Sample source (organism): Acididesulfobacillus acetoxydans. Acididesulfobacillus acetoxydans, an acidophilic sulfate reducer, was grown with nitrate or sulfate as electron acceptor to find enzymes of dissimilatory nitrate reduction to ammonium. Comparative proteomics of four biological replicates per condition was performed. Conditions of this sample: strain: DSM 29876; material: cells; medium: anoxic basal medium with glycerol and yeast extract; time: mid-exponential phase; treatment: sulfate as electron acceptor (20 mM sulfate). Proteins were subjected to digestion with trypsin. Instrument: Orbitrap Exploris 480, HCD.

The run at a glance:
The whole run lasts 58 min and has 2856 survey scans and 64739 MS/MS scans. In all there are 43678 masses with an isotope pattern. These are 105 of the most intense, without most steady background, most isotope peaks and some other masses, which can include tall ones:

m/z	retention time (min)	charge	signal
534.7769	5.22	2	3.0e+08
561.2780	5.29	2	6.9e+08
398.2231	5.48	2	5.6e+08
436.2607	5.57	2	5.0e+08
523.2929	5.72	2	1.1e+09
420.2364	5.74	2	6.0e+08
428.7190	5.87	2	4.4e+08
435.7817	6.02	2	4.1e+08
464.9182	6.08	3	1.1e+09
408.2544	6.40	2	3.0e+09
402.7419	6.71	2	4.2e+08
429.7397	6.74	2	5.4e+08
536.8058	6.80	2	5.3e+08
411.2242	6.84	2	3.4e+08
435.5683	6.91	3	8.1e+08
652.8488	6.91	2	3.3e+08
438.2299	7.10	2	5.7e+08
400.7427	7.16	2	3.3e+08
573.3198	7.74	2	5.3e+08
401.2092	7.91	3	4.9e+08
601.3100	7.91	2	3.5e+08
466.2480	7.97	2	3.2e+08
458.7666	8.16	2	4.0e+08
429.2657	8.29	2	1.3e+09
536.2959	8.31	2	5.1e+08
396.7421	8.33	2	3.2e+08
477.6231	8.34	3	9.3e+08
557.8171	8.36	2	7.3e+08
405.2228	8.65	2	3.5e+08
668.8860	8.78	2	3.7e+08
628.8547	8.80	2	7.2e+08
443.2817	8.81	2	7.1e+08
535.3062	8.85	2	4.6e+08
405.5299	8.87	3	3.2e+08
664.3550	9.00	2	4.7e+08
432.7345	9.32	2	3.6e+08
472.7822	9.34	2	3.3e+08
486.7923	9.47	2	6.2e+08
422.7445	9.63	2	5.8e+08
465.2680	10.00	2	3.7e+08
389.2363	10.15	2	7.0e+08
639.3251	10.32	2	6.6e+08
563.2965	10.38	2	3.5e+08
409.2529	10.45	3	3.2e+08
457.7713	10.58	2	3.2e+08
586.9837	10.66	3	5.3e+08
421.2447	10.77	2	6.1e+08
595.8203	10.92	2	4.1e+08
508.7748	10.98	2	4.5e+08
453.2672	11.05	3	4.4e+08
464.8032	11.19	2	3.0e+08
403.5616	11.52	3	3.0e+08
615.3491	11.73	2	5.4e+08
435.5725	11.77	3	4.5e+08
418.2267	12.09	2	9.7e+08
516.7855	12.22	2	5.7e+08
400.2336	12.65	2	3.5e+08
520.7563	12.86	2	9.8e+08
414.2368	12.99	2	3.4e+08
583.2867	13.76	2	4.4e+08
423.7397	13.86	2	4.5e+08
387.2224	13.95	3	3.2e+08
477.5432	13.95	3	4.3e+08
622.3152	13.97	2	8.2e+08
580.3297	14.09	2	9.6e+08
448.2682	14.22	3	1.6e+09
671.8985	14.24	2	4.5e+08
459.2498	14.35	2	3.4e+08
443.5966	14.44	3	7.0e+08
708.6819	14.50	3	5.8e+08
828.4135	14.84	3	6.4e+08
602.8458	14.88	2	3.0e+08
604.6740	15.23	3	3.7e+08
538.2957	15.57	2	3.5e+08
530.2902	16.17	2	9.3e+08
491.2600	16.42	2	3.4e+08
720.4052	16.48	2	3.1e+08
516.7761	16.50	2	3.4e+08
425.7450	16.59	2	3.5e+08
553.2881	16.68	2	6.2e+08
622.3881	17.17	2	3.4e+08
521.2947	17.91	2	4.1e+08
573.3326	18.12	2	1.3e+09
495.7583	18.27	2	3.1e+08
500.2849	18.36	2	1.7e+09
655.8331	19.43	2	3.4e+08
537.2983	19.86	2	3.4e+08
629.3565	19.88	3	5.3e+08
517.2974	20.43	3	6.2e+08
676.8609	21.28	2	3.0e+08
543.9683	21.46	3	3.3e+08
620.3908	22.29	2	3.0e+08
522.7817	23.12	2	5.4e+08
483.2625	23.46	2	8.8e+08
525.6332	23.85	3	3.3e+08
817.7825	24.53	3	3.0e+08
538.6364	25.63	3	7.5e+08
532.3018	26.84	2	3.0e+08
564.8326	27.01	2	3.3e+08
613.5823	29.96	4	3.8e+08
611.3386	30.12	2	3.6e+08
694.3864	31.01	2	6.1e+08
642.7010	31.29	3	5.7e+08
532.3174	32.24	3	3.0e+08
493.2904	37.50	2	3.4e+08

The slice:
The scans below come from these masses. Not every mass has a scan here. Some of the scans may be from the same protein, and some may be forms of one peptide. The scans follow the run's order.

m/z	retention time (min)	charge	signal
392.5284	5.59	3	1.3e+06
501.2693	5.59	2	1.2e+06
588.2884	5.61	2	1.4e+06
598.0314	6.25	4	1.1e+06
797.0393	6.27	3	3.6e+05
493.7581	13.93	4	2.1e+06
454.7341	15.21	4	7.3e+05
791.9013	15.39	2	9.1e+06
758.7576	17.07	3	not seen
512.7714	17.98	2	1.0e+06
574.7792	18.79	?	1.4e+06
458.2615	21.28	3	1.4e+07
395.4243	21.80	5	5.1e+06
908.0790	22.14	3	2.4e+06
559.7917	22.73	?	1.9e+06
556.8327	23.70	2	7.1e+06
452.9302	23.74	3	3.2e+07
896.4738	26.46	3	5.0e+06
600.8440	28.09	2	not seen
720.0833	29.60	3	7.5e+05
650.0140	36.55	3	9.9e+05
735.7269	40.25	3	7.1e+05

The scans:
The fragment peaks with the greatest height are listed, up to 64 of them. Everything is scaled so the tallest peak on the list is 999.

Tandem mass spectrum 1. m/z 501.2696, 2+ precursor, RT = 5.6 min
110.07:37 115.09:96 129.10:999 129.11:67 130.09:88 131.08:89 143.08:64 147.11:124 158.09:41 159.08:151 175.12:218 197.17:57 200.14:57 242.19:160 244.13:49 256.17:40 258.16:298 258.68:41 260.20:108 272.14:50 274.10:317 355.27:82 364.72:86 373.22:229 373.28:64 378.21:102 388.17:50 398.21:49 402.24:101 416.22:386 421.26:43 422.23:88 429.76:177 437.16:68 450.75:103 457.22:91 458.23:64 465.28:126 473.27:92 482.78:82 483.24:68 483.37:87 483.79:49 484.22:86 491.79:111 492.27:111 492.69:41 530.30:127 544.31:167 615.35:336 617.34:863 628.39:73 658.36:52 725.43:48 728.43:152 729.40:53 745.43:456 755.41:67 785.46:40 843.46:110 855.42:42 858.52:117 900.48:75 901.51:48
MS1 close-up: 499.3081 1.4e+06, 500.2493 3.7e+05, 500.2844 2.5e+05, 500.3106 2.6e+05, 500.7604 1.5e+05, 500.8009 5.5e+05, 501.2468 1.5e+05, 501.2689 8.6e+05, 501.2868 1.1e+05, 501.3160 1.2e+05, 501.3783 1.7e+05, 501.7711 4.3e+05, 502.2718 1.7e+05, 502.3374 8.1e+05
Assignment: TGDLAKPGDK
Posterior probability: 0.99
Close rivals: none found
Interpreted peaks: y1-H2O = 129.10; y1-NH3 = 130.09; a2 = 131.08; y1 = 147.11; b2 = 159.08; y2-H2O = 244.13; b3 = 274.10; y7^2 = 364.72; y4-H2O = 398.21; y4 = 416.22; y8^2 = 422.23; y9^2 = 450.75; b5 = 458.23; y5 = 544.31; y6 = 615.35; y7 = 728.43; y8 = 843.46; b9 = 855.42; y9 = 900.48

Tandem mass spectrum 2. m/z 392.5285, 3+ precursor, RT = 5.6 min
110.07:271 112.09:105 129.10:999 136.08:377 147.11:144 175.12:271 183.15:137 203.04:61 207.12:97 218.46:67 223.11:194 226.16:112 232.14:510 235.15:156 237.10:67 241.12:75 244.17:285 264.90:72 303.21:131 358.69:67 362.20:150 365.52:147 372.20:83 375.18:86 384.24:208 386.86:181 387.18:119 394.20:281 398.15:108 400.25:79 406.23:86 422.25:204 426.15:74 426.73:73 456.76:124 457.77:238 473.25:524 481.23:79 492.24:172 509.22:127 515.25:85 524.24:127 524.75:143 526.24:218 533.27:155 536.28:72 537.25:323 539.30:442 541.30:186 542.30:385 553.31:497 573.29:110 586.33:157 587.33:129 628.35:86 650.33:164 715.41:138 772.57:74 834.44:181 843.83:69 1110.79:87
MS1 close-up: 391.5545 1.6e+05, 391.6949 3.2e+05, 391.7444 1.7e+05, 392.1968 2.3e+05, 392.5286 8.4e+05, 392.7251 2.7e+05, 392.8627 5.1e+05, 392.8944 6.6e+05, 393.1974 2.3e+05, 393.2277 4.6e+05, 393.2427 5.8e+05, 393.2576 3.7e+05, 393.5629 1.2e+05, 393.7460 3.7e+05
Assignment: KMEHLTM(ox)NR
Posterior probability: 0.99
Close rivals: none found
Interpreted peaks: H immonium = 110.07; R-NH3 immonium = 112.09; y1 = 175.12; y6-CH4SO^2 = 362.20; y3-CH4SO = 372.20; y6^2 = 394.20; y4-CH4SO = 473.25; y8-CH4SO^2 = 492.24; b4-NH3 = 509.22; y8^2 = 524.24; y8^2 M+1 = 524.75; b4 = 526.24; y4 = 537.25; y5-CH4SO = 586.33; y5 = 650.33

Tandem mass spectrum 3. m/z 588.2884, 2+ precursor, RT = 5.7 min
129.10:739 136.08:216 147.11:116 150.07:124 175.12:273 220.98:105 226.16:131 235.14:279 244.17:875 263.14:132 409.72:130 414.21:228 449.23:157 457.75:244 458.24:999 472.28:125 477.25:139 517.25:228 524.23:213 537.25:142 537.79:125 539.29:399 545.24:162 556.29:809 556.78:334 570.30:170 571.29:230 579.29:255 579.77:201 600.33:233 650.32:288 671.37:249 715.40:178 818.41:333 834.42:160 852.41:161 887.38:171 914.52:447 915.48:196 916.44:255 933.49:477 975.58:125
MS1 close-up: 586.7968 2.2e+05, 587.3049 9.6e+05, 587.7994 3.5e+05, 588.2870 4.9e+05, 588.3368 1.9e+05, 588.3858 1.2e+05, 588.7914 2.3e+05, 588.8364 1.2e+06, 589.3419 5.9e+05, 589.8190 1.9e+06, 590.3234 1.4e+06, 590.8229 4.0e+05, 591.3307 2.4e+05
Same neutral mass as scan 2, at another charge and at about the same time. The peaks in common include scan 2's y1, y4, y5 and y8^2.
Assignment: KMEHLTM(ox)NR
Posterior probability: 0.90
Close rivals: none found
Interpreted peaks: y1 = 175.12; y8^2 = 524.23; y4 = 537.25; p-CH4SO^2 = 556.29; p-H2O^2 = 579.29; p-NH3^2 = 579.77; y5 = 650.32; y7 = 916.44

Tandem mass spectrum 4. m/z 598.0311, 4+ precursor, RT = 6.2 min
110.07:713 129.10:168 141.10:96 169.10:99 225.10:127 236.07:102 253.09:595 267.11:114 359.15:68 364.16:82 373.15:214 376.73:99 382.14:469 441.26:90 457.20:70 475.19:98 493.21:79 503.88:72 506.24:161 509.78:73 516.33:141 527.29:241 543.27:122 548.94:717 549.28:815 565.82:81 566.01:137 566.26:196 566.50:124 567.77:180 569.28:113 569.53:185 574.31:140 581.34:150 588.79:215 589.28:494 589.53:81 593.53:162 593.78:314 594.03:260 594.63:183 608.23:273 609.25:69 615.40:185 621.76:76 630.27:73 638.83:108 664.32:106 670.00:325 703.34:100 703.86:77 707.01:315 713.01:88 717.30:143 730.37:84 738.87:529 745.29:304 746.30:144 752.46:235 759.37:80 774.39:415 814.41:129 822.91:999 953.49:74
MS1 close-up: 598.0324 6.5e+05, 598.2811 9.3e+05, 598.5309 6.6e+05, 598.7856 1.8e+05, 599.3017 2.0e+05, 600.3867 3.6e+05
Assignment: DHEPEHPAAEEEHEHVVRNK
Posterior probability: 0.99
Close rivals: none found
Interpreted peaks: H immonium = 110.07; y1-H2O = 129.10; int(PA-CO) = 141.10; int(PA) = 169.10; a2 = 225.10; b2 = 253.09; int(HE) = 267.11; int(HEP) = 364.16; b6^2 = 373.15; y6^2 = 376.73; b3 = 382.14; y7^2 = 441.26; b8^2 = 457.20; y8^2 = 509.78; y4 = 516.33; y14^3 = 548.94; y14^3 M+1 = 549.28; y19^4 = 569.28; y19^4 M+1 = 569.53; y9^2 = 574.31; p-H2O^4 = 593.53; p-NH3^4 = 593.78; y15^3 = 594.63; b5 = 608.23; y5 = 615.40; b11^2 = 621.76; y10^2 = 638.83; y17^3 = 670.00; y11^2 = 703.34; y18^3 = 713.01; a6 = 717.30; y12-NH3^2 = 730.37; y12^2 = 738.87; b6 = 745.29; y6 = 752.46; y13^2 = 774.39; y14-NH3^2 = 814.41; y14^2 = 822.91

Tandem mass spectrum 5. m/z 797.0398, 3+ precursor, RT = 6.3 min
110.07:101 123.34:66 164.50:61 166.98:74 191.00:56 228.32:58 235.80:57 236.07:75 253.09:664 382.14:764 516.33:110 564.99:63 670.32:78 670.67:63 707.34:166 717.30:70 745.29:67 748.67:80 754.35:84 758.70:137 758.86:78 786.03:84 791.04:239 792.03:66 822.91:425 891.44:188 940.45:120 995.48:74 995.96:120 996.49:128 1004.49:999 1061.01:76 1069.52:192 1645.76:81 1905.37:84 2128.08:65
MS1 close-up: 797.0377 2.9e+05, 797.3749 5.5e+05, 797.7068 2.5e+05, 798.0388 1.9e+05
The same neutral mass as scan 4, at another charge and at about the same time. The peaks in common include that scan's b2, b3, b6, y4 and y14^2.
Assignment: DHEPEHPAAEEEHEHVVRNK
Posterior probability: 0.90
Close rivals: none found
Interpreted peaks: H immonium = 110.07; b2 = 253.09; b3 = 382.14; y4 = 516.33; a6 = 717.30; b6 = 745.29; y19^3 = 758.70; p-H2O^3 = 791.04; y14^2 = 822.91; y15^2 = 891.44; y17-H2O^2 = 995.48; y17-NH3^2 = 995.96; y17^2 = 1004.49

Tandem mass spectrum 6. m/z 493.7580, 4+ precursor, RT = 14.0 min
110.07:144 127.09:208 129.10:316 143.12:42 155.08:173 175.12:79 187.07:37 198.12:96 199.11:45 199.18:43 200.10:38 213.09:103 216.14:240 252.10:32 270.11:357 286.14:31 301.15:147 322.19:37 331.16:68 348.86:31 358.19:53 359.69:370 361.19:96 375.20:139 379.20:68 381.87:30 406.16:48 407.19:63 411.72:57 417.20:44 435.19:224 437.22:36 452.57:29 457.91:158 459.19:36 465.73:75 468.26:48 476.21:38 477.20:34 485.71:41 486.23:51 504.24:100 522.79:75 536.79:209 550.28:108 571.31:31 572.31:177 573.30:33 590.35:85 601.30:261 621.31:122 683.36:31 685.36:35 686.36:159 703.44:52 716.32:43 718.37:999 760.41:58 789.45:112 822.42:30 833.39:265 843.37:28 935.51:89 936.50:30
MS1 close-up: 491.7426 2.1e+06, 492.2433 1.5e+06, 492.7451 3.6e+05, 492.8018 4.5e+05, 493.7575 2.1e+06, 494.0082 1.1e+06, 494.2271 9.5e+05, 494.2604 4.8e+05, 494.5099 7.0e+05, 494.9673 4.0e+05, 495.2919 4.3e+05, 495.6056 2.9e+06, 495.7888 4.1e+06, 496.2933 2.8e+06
Assignment: RTIAENHLHALDPEAER
Posterior probability: 0.99
Close rivals: none found
Interpreted peaks: H immonium = 110.07; y1 = 175.12; y5^2 = 301.15; b9^3 = 358.19; y3 = 375.20; b10^3 = 381.87; b7^2 = 411.72; int(HALD) = 437.22; b12^3 = 457.91; b8^2 = 468.26; y4-H2O = 486.23; y4 = 504.24; b9^2 = 536.79; b10^2 = 572.31; y5 = 601.30; b6 = 685.36; b12^2 = 686.36; y6 = 716.32; b8 = 935.51

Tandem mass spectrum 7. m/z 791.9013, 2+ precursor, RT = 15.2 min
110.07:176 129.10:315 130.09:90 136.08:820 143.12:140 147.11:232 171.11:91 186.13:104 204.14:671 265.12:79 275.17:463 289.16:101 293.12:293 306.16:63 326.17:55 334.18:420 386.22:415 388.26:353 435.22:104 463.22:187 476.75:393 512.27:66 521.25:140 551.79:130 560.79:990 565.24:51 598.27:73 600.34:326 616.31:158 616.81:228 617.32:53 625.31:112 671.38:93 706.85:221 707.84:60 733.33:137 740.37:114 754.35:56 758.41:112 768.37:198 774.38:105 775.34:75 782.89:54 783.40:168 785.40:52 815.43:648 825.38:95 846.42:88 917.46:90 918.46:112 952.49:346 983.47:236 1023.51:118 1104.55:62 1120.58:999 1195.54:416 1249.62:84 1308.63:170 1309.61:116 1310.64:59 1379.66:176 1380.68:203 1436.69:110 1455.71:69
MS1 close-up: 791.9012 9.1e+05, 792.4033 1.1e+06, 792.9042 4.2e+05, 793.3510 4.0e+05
Assignment: GLYEPAHGSAPDIAGK
Posterior probability: 0.99
Close rivals: none found
Interpreted peaks: H immonium = 110.07; y1-H2O = 129.10; y1-NH3 = 130.09; Y immonium = 136.08; a2 = 143.12; y1 = 147.11; b2 = 171.11; y2-H2O = 186.13; y2 = 204.14; int(YE-CO) = 265.12; y3 = 275.17; int(YE) = 293.12; int(PAH) = 306.16; int(PDI) = 326.17; b3 = 334.18; y4 = 388.26; a4 = 435.22; b4 = 463.22; y10^2 = 476.75; y11^2 = 512.27; int(PAHGSA) = 521.25; y12-H2O^2 = 551.79; y12^2 = 560.79; b12^2 = 598.27; y6 = 600.34; y13-H2O^2 = 616.31; y13-H2O^2 M+1 = 616.81; y13^2 = 625.31; y7 = 671.38; y14^2 = 706.85; a7 = 740.37; y8 = 758.41; b7 = 768.37; p-H2O^2 = 782.89; p-NH3^2 = 783.40; y9 = 815.43; b8 = 825.38; y10 = 952.49; b10 = 983.47; y11 = 1023.51; y12 = 1120.58; b12 = 1195.54; y13 = 1249.62; b13 = 1308.63; b14 = 1379.66; b15 = 1436.69

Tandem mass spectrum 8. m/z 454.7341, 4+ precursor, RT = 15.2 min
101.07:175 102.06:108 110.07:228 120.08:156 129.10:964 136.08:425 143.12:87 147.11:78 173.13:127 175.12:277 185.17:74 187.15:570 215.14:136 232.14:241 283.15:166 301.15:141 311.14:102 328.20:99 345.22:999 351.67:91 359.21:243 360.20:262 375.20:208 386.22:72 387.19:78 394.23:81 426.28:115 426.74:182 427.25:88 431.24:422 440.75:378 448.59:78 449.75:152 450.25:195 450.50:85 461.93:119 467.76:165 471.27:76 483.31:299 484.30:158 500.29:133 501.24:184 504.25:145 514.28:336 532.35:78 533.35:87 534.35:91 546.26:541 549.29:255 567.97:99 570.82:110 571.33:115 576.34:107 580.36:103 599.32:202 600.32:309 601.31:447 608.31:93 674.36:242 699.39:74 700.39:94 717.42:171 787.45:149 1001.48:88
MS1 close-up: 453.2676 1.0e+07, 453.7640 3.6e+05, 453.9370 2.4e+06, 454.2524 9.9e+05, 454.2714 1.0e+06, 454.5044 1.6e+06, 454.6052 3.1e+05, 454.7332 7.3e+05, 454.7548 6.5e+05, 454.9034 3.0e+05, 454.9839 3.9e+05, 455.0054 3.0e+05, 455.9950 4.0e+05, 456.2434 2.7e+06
Relative to scan 6, this peptide measures about 156.10 Da lighter. Recurring here: scan 6's y1, y3, y4 and y5^2. Moved by the same mass, divided by the ion's charge: scan 6's b12^2 to 608.31 (b11^2 here).
Assignment: TIAENHLHALDPEAER
Posterior probability: 0.90
Close rivals: none found
Interpreted peaks: E immonium = 102.06; H immonium = 110.07; y1 = 175.12; a2 = 187.15; b2 = 215.14; y5^2 = 301.15; y3 = 375.20; y4 = 504.25; b11^2 = 608.31
Probable co-eluting peptide: LVRNPHYFLKDAQGR, 4+, precursor 454.25. Ions: y2 = 232.14; y3 = 360.20; y4 = 431.24; b4 = 483.31; y5 = 546.26; b6 = 717.42; y7 = 787.45

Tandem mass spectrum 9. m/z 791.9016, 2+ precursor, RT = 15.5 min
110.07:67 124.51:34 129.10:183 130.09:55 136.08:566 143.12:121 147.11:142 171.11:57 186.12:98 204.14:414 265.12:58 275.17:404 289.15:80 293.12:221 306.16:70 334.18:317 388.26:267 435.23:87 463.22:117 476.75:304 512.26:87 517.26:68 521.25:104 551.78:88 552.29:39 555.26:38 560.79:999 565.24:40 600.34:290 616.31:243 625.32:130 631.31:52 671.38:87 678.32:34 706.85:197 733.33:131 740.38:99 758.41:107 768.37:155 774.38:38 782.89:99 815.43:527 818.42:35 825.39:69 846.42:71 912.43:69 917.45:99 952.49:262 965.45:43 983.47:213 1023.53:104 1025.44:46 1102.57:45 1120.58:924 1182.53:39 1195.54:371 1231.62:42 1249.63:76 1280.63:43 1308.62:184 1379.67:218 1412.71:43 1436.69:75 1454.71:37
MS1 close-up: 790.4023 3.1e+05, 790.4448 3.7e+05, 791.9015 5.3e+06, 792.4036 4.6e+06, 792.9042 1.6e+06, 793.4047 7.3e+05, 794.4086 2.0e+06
Same precursor as scan 7 and at about the same time. Recurring here: that scan's y10^2, y11, y11^2, y12, y12^2, y13, y13^2 and y14^2.
Assignment: GLYEPAHGSAPDIAGK
Posterior probability: 0.99
Close rivals: none found
Interpreted peaks: H immonium = 110.07; y1-H2O = 129.10; y1-NH3 = 130.09; Y immonium = 136.08; a2 = 143.12; y1 = 147.11; b2 = 171.11; y2-H2O = 186.12; y2 = 204.14; int(YE-CO) = 265.12; y3 = 275.17; int(YE) = 293.12; int(PAH) = 306.16; b3 = 334.18; y4 = 388.26; a4 = 435.23; b4 = 463.22; y10^2 = 476.75; y11^2 = 512.26; int(PAHGSA) = 521.25; y12^2 = 560.79; y6 = 600.34; y13-H2O^2 = 616.31; y13^2 = 625.32; b6 = 631.31; y7 = 671.38; y14^2 = 706.85; a7 = 740.38; y8 = 758.41; b7 = 768.37; y9 = 815.43; b8 = 825.39; b9 = 912.43; y10 = 952.49; b10-H2O = 965.45; b10 = 983.47; y11 = 1023.53; y12-H2O = 1102.57; y12 = 1120.58; b12 = 1195.54; y13-H2O = 1231.62; y13 = 1249.63; a13 = 1280.63; b13 = 1308.62; b14 = 1379.67; b15 = 1436.69

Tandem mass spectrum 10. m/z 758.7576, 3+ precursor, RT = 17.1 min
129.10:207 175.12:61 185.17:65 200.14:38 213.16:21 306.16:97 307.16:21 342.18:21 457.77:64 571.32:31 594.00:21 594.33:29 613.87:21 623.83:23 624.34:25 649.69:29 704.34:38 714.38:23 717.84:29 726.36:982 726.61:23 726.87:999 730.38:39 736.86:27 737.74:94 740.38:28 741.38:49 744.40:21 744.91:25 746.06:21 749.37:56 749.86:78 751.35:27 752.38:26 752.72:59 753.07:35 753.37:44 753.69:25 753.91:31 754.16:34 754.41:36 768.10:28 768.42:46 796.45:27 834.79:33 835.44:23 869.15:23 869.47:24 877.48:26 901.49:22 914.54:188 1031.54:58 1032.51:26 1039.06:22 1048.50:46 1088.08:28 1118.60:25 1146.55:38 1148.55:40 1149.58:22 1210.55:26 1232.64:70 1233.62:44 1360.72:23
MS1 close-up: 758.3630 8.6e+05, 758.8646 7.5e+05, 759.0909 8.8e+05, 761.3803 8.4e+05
Assignment: VLDAGYRTGDLAKPGDKVLGTK
Posterior probability: 0.60
Close rivals: none found
Interpreted peaks: y1-H2O = 129.10; a2 = 185.17; b2 = 213.16; y9^2 = 457.77; y12^2 = 613.87; p-NH3^3 = 753.07; y17-NH3^2 = 901.49; y9 = 914.54; y20^2 = 1031.54; b10 = 1048.50; y21^2 = 1088.08; b12 = 1232.64; b13 = 1360.72

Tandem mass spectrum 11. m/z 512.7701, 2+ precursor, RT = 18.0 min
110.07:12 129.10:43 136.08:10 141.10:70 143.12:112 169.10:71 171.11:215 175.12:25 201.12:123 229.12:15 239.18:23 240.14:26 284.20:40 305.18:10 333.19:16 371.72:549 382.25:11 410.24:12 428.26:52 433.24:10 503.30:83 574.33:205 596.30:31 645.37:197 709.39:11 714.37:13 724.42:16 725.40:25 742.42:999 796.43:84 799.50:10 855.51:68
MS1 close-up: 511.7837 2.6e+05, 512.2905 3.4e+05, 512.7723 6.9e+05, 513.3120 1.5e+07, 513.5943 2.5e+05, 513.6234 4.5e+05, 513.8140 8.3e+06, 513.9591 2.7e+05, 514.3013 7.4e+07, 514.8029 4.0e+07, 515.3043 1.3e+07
Assignment: DISLYQGTK
Posterior probability: 0.90
Close rivals: none found
Interpreted peaks: y1-H2O = 129.10; Y immonium = 136.08; a2 = 201.12; b2 = 229.12; y3 = 305.18; y4 = 433.24; y5 = 596.30; y6 = 709.39; y7 = 796.43
Probable co-eluting peptide: AVIPAAGLGTR, 2+, precursor 513.31. Ions: b2 = 171.11; y1 = 175.12; b3 = 284.20; y3 = 333.19; y5 = 503.30; y6 = 574.33; y7 = 645.37; y8 = 742.42; y9 = 855.51

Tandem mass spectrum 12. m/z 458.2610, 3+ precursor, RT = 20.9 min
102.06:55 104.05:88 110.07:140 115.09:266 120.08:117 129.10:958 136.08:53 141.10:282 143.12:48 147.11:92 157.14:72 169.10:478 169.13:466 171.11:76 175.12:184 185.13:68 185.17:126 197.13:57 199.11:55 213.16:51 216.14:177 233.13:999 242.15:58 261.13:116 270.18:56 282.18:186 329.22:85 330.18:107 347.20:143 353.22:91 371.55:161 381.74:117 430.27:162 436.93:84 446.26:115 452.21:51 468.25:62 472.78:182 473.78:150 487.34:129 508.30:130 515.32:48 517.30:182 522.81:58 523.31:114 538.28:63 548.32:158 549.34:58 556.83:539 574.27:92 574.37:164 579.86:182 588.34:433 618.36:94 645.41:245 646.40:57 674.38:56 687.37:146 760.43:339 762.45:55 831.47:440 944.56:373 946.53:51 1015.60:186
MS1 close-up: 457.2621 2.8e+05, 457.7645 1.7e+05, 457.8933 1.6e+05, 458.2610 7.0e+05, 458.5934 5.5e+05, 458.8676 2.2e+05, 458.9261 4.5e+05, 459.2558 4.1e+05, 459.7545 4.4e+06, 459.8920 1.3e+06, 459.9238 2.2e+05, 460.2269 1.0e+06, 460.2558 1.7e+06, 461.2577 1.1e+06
Assignment: M(ox)LPALADASALKR
Posterior probability: 0.99
Close rivals: none found
Interpreted peaks: M immonium = 104.05; y1 = 175.12; b2-CH4SO = 197.13; a2 = 233.13; b2 = 261.13; int(LPA) = 282.18; a3 = 330.18; int(PALA) = 353.22; y11^3 = 371.55; p-CH4SO^3 = 436.93; int(PALAD) = 468.25; y9^2 = 472.78; y4 = 487.34; y10^2 = 508.30; y11-NH3^2 = 548.32; y11^2 = 556.83; y5 = 574.37; y6 = 645.41; y7 = 760.43; y8 = 831.47; y9 = 944.56; y10 = 1015.60

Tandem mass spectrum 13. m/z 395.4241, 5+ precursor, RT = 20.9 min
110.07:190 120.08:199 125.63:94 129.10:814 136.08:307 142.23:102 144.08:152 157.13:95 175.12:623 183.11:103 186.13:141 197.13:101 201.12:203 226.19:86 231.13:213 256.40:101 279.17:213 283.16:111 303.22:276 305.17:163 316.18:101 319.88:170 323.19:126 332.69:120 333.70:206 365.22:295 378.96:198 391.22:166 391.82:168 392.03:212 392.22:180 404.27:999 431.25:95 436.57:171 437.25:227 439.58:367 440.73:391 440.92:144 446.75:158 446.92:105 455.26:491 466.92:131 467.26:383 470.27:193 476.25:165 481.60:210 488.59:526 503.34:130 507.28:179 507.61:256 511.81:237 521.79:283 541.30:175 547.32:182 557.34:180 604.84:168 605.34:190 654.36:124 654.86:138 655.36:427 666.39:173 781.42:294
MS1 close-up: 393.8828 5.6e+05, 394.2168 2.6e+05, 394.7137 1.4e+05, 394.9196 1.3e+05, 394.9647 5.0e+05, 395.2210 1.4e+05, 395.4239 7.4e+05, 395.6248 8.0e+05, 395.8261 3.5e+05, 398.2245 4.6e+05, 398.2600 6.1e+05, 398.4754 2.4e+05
Assignment: GKHIEVTDALKDYVTKR
Posterior probability: 0.99
Close rivals: none found
Interpreted peaks: H immonium = 110.07; Y immonium = 136.08; y1 = 175.12; int(VT-H2O) = 183.11; b2 = 186.13; int(VT) = 201.12; b5^2 = 283.16; y2 = 303.22; b3-H2O = 305.17; b3 = 323.19; b6^2 = 332.69; y5^2 = 333.70; y9^3 = 365.22; y6^2 = 391.22; p-H2O^5 = 391.82; p-NH3^5 = 392.03; y3 = 404.27; b12^3 = 436.57; y11^3 = 437.25; b8^2 = 440.73; y7-NH3^2 = 446.75; y7^2 = 455.26; y12^3 = 470.27; b9^2 = 476.25; y4 = 503.34; y8^2 = 511.81; y9^2 = 547.32; y10^2 = 604.84; y10^2 M+1 = 605.34; b12^2 = 654.36; b12^2 M+1 = 654.86; y11^2 = 655.36; y5 = 666.39; y6 = 781.42

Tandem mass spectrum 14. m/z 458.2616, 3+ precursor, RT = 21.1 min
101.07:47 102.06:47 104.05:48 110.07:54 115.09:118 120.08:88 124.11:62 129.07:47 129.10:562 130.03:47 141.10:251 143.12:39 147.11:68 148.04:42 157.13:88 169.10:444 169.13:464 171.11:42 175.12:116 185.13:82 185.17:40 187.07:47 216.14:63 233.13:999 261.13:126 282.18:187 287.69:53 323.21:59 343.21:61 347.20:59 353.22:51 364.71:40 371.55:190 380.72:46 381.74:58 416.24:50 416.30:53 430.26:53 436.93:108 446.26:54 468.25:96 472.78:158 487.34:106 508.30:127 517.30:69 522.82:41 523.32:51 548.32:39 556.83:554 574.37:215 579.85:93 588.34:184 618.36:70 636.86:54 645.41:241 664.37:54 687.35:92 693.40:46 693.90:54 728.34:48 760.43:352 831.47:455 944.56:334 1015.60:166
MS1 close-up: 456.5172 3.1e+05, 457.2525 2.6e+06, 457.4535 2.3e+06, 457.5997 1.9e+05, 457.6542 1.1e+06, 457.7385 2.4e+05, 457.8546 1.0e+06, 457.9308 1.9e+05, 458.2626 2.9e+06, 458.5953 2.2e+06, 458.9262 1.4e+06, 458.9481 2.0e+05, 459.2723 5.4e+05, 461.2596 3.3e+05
Same precursor as scan 12 and at about the same time. Shared peaks include that scan's y7, y8, y9, y9^2, y10, y10^2, y11^2 and y11^3.
Assignment: M(ox)LPALADASALKR
Posterior probability: 0.99
Close rivals: none found
Interpreted peaks: M immonium = 104.05; int(PA-CO) = 141.10; int(AL-CO) = 157.13; int(PA) = 169.10; y1 = 175.12; int(AL) = 185.13; int(AD) = 187.07; a2 = 233.13; b2 = 261.13; int(LPA) = 282.18; y5^2 = 287.69; y6^2 = 323.21; int(PALA) = 353.22; y11^3 = 371.55; y7^2 = 380.72; y8^2 = 416.24; y3 = 416.30; p-CH4SO^3 = 436.93; int(PALAD) = 468.25; y9^2 = 472.78; y4 = 487.34; y10^2 = 508.30; y11^2 = 556.83; y5 = 574.37; y6 = 645.41; b7-CH4SO = 664.37; y7 = 760.43; y8 = 831.47; y9 = 944.56; y10 = 1015.60

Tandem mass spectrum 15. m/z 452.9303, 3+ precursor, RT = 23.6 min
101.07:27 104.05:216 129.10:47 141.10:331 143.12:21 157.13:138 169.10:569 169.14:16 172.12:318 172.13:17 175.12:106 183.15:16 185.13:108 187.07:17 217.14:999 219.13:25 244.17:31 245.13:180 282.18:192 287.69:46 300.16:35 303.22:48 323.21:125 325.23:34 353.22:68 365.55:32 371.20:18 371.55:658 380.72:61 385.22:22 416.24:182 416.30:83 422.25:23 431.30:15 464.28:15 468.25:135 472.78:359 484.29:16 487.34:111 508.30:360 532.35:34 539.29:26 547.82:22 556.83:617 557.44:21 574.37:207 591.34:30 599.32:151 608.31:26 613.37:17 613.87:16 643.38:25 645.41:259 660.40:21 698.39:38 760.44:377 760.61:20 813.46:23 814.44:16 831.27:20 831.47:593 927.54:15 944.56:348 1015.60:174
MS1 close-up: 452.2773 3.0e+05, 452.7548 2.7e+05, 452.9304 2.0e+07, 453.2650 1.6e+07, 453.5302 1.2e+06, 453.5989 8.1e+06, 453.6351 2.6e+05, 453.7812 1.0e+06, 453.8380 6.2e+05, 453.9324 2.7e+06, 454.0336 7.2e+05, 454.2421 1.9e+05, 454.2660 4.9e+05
Relative to scan 12, the neutral mass is about 15.99 Da lighter. The peaks in common include that scan's y7, y8, y9, y9^2, y10, y10^2, y11^2 and y11^3. Shifted by that mass: scan 12's b2 to 245.13.
Assignment: MLPALADASALKR
Posterior probability: 0.99
Close rivals: none found
Interpreted peaks: M immonium = 104.05; int(PA-CO) = 141.10; int(AL-CO) = 157.13; int(PA) = 169.10; y1 = 175.12; int(AL) = 185.13; int(AD) = 187.07; a2 = 217.14; y4^2 = 244.17; b2 = 245.13; int(LPA) = 282.18; y5^2 = 287.69; int(LAD) = 300.16; y2 = 303.22; y6^2 = 323.21; int(PALA) = 353.22; int(ALAD) = 371.20; y11^3 = 371.55; y7^2 = 380.72; y8^2 = 416.24; y3 = 416.30; int(PALAD) = 468.25; y9^2 = 472.78; y4 = 487.34; y10^2 = 508.30; int(PALADA) = 539.29; y11-H2O^2 = 547.82; y11^2 = 556.83; y5 = 574.37; y12^2 = 613.37; y6 = 645.41; y7 = 760.44; y8-H2O = 813.46; y8-NH3 = 814.44; y8 = 831.47; y9-NH3 = 927.54; y9 = 944.56; y10 = 1015.60
Probable co-eluting peptide: RIDVDVQTGKVK, 3+, precursor 453.27. Ions: b3 = 385.22; y4 = 431.30; b4 = 484.29; y5 = 532.35; b5 = 599.32; b6 = 698.39

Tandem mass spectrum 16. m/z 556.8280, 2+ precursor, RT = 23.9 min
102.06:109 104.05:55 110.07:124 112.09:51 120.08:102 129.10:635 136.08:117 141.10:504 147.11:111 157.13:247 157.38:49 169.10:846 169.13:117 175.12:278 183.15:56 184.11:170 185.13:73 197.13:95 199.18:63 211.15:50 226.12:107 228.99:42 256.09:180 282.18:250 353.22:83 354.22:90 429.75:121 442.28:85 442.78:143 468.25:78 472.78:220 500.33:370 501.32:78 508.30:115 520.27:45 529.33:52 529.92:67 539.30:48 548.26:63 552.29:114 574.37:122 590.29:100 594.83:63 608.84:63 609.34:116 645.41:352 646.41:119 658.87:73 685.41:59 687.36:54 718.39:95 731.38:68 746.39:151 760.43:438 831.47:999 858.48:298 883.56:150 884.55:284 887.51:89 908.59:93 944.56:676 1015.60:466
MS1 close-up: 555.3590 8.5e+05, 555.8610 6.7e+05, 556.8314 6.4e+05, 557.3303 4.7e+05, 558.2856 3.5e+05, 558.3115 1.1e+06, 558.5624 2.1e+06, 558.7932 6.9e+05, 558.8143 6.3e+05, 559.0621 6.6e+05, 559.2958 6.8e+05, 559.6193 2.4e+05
Compared with scan 15, the neutral mass is about 244.13 Da lighter. Recurring here: that scan's y5, y6, y7, y8, y9, y9^2, y10 and y10^2.
Assignment: PALADASALKR
Posterior probability: 0.99
Close rivals: none found
Interpreted peaks: R-NH3 immonium = 112.09; a2 = 141.10; int(AL-CO) = 157.13; b2 = 169.10; y1 = 175.12; int(AL) = 185.13; b3 = 282.18; b4 = 353.22; b5 = 468.25; y9^2 = 472.78; y10^2 = 508.30; y5 = 574.37; y6 = 645.41; y7 = 760.43; y8 = 831.47; y9 = 944.56; y10 = 1015.60

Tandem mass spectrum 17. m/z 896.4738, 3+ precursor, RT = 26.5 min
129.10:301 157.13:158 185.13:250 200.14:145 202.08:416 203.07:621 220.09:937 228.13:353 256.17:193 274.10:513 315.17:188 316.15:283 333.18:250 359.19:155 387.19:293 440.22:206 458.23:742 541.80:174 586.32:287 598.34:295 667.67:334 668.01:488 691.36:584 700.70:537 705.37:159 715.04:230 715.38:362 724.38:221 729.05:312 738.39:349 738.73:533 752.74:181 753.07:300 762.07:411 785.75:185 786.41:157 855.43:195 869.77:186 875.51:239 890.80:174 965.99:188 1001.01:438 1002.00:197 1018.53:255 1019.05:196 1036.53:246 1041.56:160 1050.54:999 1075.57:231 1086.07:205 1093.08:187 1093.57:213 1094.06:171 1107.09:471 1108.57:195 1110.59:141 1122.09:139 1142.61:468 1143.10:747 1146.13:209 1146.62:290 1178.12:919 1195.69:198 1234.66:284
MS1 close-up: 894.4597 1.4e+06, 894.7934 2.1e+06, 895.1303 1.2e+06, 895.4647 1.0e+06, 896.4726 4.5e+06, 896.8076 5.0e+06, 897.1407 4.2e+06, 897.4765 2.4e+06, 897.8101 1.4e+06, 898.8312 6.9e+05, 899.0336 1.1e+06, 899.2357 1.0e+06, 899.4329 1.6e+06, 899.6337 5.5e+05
Against scan 1, the neutral mass is about 1685.87 Da heavier. The peaks in common include that scan's b3, b5 and b9.
Assignment: TGDLAKPGDKVLGTKEM(ox)GDAVLAALNS
Posterior probability: 0.99
Close rivals: none found
Interpreted peaks: int(LA-CO) = 157.13; int(LA) = 185.13; int(AK) = 200.14; y2-H2O = 202.08; y2-NH3 = 203.07; y2 = 220.09; int(LN) = 228.13; int(LAA) = 256.17; b3 = 274.10; y3-H2O = 315.17; y3-NH3 = 316.15; y3 = 333.18; a4 = 359.19; b4 = 387.19; b5-H2O = 440.22; b5 = 458.23; b11^2 = 541.80; b6 = 586.32; b12^2 = 598.34; b9 = 855.43; p-NH3^3 = 890.80; y19-NH3^2 = 965.99; b20^2 = 1001.01; b21^2 = 1050.54; b22^2 = 1107.09; b23^2 = 1142.61; b23^2 M+1 = 1143.10; b24^2 = 1178.12; b12 = 1195.69; b25^2 = 1234.66

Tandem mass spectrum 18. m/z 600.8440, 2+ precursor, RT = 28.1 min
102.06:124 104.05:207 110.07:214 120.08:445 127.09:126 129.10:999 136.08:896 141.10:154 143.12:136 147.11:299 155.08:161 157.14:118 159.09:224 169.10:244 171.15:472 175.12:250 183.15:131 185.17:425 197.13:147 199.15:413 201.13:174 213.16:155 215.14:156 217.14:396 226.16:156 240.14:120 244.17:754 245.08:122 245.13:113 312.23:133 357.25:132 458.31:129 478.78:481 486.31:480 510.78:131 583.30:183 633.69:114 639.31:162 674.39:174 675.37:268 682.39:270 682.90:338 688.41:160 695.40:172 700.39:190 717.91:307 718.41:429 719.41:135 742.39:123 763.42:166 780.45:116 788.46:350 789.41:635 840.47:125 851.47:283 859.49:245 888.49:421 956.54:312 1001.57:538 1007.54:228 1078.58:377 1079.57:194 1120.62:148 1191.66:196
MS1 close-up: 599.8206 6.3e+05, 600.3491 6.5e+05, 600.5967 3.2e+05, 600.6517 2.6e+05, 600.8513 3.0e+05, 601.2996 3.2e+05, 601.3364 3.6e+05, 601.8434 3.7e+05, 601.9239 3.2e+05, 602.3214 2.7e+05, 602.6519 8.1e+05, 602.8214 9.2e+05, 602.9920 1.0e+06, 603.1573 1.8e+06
Against scan 15, this peptide measures about 156.10 Da lighter. Recurring here: scan 15's b2. Moved by the same mass, divided by the ion's charge: that scan's y8 to 675.37 (y7 here), y9 to 788.46 (y8 here), y10 to 859.49 (y9 here), y11^2 to 478.78 (y10^2 here).
Assignment: MLPALADASALK
Posterior probability: 0.90
Close rivals: none found
Interpreted peaks: M immonium = 104.05; y1-H2O = 129.10; y1 = 147.11; a2 = 217.14; b2 = 245.13; y10^2 = 478.78; y7 = 675.37; y8 = 788.46; y9 = 859.49; y10 = 956.54
Probable co-eluting peptide: VVLVDTDIGLR, 2+, precursor 600.36. Ions: y1 = 175.12; b2 = 199.15; b3 = 312.23; y4 = 458.31; y6 = 674.39; y7 = 789.41; y8 = 888.49; y9 = 1001.57

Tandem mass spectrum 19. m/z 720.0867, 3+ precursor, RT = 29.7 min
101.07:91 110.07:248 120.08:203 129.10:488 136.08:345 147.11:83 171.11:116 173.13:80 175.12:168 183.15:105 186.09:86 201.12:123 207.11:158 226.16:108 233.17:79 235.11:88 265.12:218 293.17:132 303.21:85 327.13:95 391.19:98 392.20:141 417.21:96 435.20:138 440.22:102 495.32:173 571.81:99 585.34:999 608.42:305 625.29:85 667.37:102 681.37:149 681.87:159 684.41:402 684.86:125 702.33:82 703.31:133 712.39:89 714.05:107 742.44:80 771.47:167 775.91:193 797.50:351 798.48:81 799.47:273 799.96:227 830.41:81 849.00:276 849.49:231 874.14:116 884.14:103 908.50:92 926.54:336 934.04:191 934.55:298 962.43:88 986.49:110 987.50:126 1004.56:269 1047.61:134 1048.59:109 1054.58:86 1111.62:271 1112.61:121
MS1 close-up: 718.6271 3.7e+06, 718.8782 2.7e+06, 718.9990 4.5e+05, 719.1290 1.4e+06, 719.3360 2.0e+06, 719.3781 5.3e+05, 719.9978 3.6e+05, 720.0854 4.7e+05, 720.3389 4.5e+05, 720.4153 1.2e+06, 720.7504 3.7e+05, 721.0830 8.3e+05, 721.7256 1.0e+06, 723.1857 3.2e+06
Assignment: PKVAVLPGDGIGQEIVPEAIR
Posterior probability: 0.99
Close rivals: none found
Interpreted peaks: Q immonium = 101.07; y1 = 175.12; b2 = 226.16; y5^2 = 293.17; int(PGDG) = 327.13; int(PGDGI) = 440.22; b5 = 495.32; y5 = 585.34; b6 = 608.42; y6-NH3 = 667.37; b14^2 = 681.37; b14^2 M+1 = 681.87; y6 = 684.41; y15^2 = 775.91; y7 = 797.50; y8-H2O = 908.50; y8 = 926.54; b10 = 934.55; b11 = 1047.61; y9 = 1054.58; y10 = 1111.62

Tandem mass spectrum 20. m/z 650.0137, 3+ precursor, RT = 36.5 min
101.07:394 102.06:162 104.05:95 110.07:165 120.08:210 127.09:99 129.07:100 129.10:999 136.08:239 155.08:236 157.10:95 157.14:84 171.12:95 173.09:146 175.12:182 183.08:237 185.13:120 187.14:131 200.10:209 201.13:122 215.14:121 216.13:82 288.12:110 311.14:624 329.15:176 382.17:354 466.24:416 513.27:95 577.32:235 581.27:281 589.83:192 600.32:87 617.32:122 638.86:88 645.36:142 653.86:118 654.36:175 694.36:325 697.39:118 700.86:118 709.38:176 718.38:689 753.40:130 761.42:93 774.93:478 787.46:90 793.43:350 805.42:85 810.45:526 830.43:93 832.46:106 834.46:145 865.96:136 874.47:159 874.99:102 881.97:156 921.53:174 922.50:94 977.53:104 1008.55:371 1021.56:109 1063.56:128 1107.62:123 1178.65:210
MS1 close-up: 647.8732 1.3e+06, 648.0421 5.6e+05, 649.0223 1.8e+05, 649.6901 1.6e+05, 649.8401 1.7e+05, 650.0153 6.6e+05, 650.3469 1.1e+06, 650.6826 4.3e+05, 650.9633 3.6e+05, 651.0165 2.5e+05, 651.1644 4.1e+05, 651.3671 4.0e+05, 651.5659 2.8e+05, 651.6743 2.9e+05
Assignment: EAQAIEQAVSKVLDAGYR
Posterior probability: 0.99
Close rivals: none found
Interpreted peaks: Q immonium = 101.07; a1 = 102.06; int(AG) = 129.07; Y immonium = 136.08; int(AI-CO) = 157.14; int(AV) = 171.12; a2 = 173.09; y1 = 175.12; b2-H2O = 183.08; int(AI) = 185.13; int(AQ) = 200.10; int(SK) = 216.13; b3-H2O = 311.14; b3 = 329.15; b4-H2O = 382.17; y4 = 466.24; b5 = 513.27; y5 = 581.27; y11^2 = 589.83; y12-NH3^2 = 645.36; y12^2 = 653.86; y12^2 M+1 = 654.36; y6 = 694.36; y13-H2O^2 = 709.38; y13^2 = 718.38; y14^2 = 774.93; y7 = 793.43; y15^2 = 810.45; y16-NH3^2 = 865.96; y16^2 = 874.47; y8 = 921.53; y9 = 1008.55; y10 = 1107.62; y11 = 1178.65

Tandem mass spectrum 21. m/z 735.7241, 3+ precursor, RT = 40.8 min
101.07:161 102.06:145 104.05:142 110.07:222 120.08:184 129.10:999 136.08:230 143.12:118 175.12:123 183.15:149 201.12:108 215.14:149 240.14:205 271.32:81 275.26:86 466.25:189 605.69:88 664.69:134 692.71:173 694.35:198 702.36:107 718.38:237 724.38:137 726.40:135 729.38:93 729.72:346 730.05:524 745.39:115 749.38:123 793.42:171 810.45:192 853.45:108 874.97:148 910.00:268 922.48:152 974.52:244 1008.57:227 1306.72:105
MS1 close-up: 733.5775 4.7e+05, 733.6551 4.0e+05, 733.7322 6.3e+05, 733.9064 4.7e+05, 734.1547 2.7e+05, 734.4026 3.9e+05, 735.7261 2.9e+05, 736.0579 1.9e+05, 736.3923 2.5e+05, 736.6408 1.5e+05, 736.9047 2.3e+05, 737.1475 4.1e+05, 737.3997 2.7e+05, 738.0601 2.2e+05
Compared with scan 20, this peptide measures about 257.13 Da heavier. Recurring here: that scan's y1, y4, y6, y7, y9, y13^2 and y15^2.
Assignment: EKEAQAIEQAVSKVLDAGYR
Posterior probability: 0.90
Close rivals: none found
Interpreted peaks: Q immonium = 101.07; a1 = 102.06; Y immonium = 136.08; y1 = 175.12; b2-H2O = 240.14; y4 = 466.25; y19^3 = 692.71; y6 = 694.35; y13^2 = 718.38; p-H2O^3 = 729.72; p-NH3^3 = 730.05; y7 = 793.42; y15^2 = 810.45; y17^2 = 910.00; y18^2 = 974.52; y9 = 1008.57; y12 = 1306.72

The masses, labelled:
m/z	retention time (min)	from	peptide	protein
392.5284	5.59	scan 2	KMEHLTM(ox)NR	Uncharacterized protein (A0A8S0W4J8)
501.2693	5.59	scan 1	TGDLAKPGDK	leuB
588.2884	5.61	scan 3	KMEHLTM(ox)NR	Uncharacterized protein (A0A8S0W4J8)
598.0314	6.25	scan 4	DHEPEHPAAEEEHEHVVRNK	hpf
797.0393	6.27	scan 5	DHEPEHPAAEEEHEHVVRNK	hpf
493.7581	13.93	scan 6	RTIAENHLHALDPEAER	Transcriptional regulator (A0ABM9REX9)
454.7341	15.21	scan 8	TIAENHLHALDPEAER	Transcriptional regulator (A0ABM9REX9)
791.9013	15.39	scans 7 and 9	GLYEPAHGSAPDIAGK	leuB
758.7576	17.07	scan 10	VLDAGYRTGDLAKPGDKVLGTK (uncertain)	leuB, if the peptide is right
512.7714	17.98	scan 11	DISLYQGTK	Transcriptional regulator (A0ABM9REX9)
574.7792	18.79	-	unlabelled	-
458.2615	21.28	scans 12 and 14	M(ox)LPALADASALKR	leuB
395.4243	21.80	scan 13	GKHIEVTDALKDYVTKR	hpf
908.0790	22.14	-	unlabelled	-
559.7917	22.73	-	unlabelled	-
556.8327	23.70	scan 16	PALADASALKR	leuB
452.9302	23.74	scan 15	MLPALADASALKR	leuB
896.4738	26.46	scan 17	TGDLAKPGDKVLGTKEM(ox)GDAVLAALNS	leuB
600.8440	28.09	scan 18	MLPALADASALK	leuB
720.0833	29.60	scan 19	PKVAVLPGDGIGQEIVPEAIR	leuB
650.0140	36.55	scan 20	EAQAIEQAVSKVLDAGYR	leuB
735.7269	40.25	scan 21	EKEAQAIEQAVSKVLDAGYR	leuB

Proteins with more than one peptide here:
- Scans 1, 7, 9, 12, 14, 15, 16, 17, 18, 19, 20 and 21: 9 peptides of 3-isopropylmalate dehydrogenase (leuB, A0A8S0W8A3). These scans cover residues 2-22, 110-122, 270-285 and 308-354 of its 354 residues. Scan 10 may belong here too.
- Scans 4, 5 and 13: 2 peptides of Ribosome hibernation promoting factor (hpf, A0A8S0XUT2). These scans cover residues 7-23 and 103-122 of its 174 residues.
- Scans 6, 8 and 11: 3 peptides of Transcriptional regulator (DEACI_2473, A0ABM9REX9). These scans cover residues 205-221 and 307-315 of its 455 residues.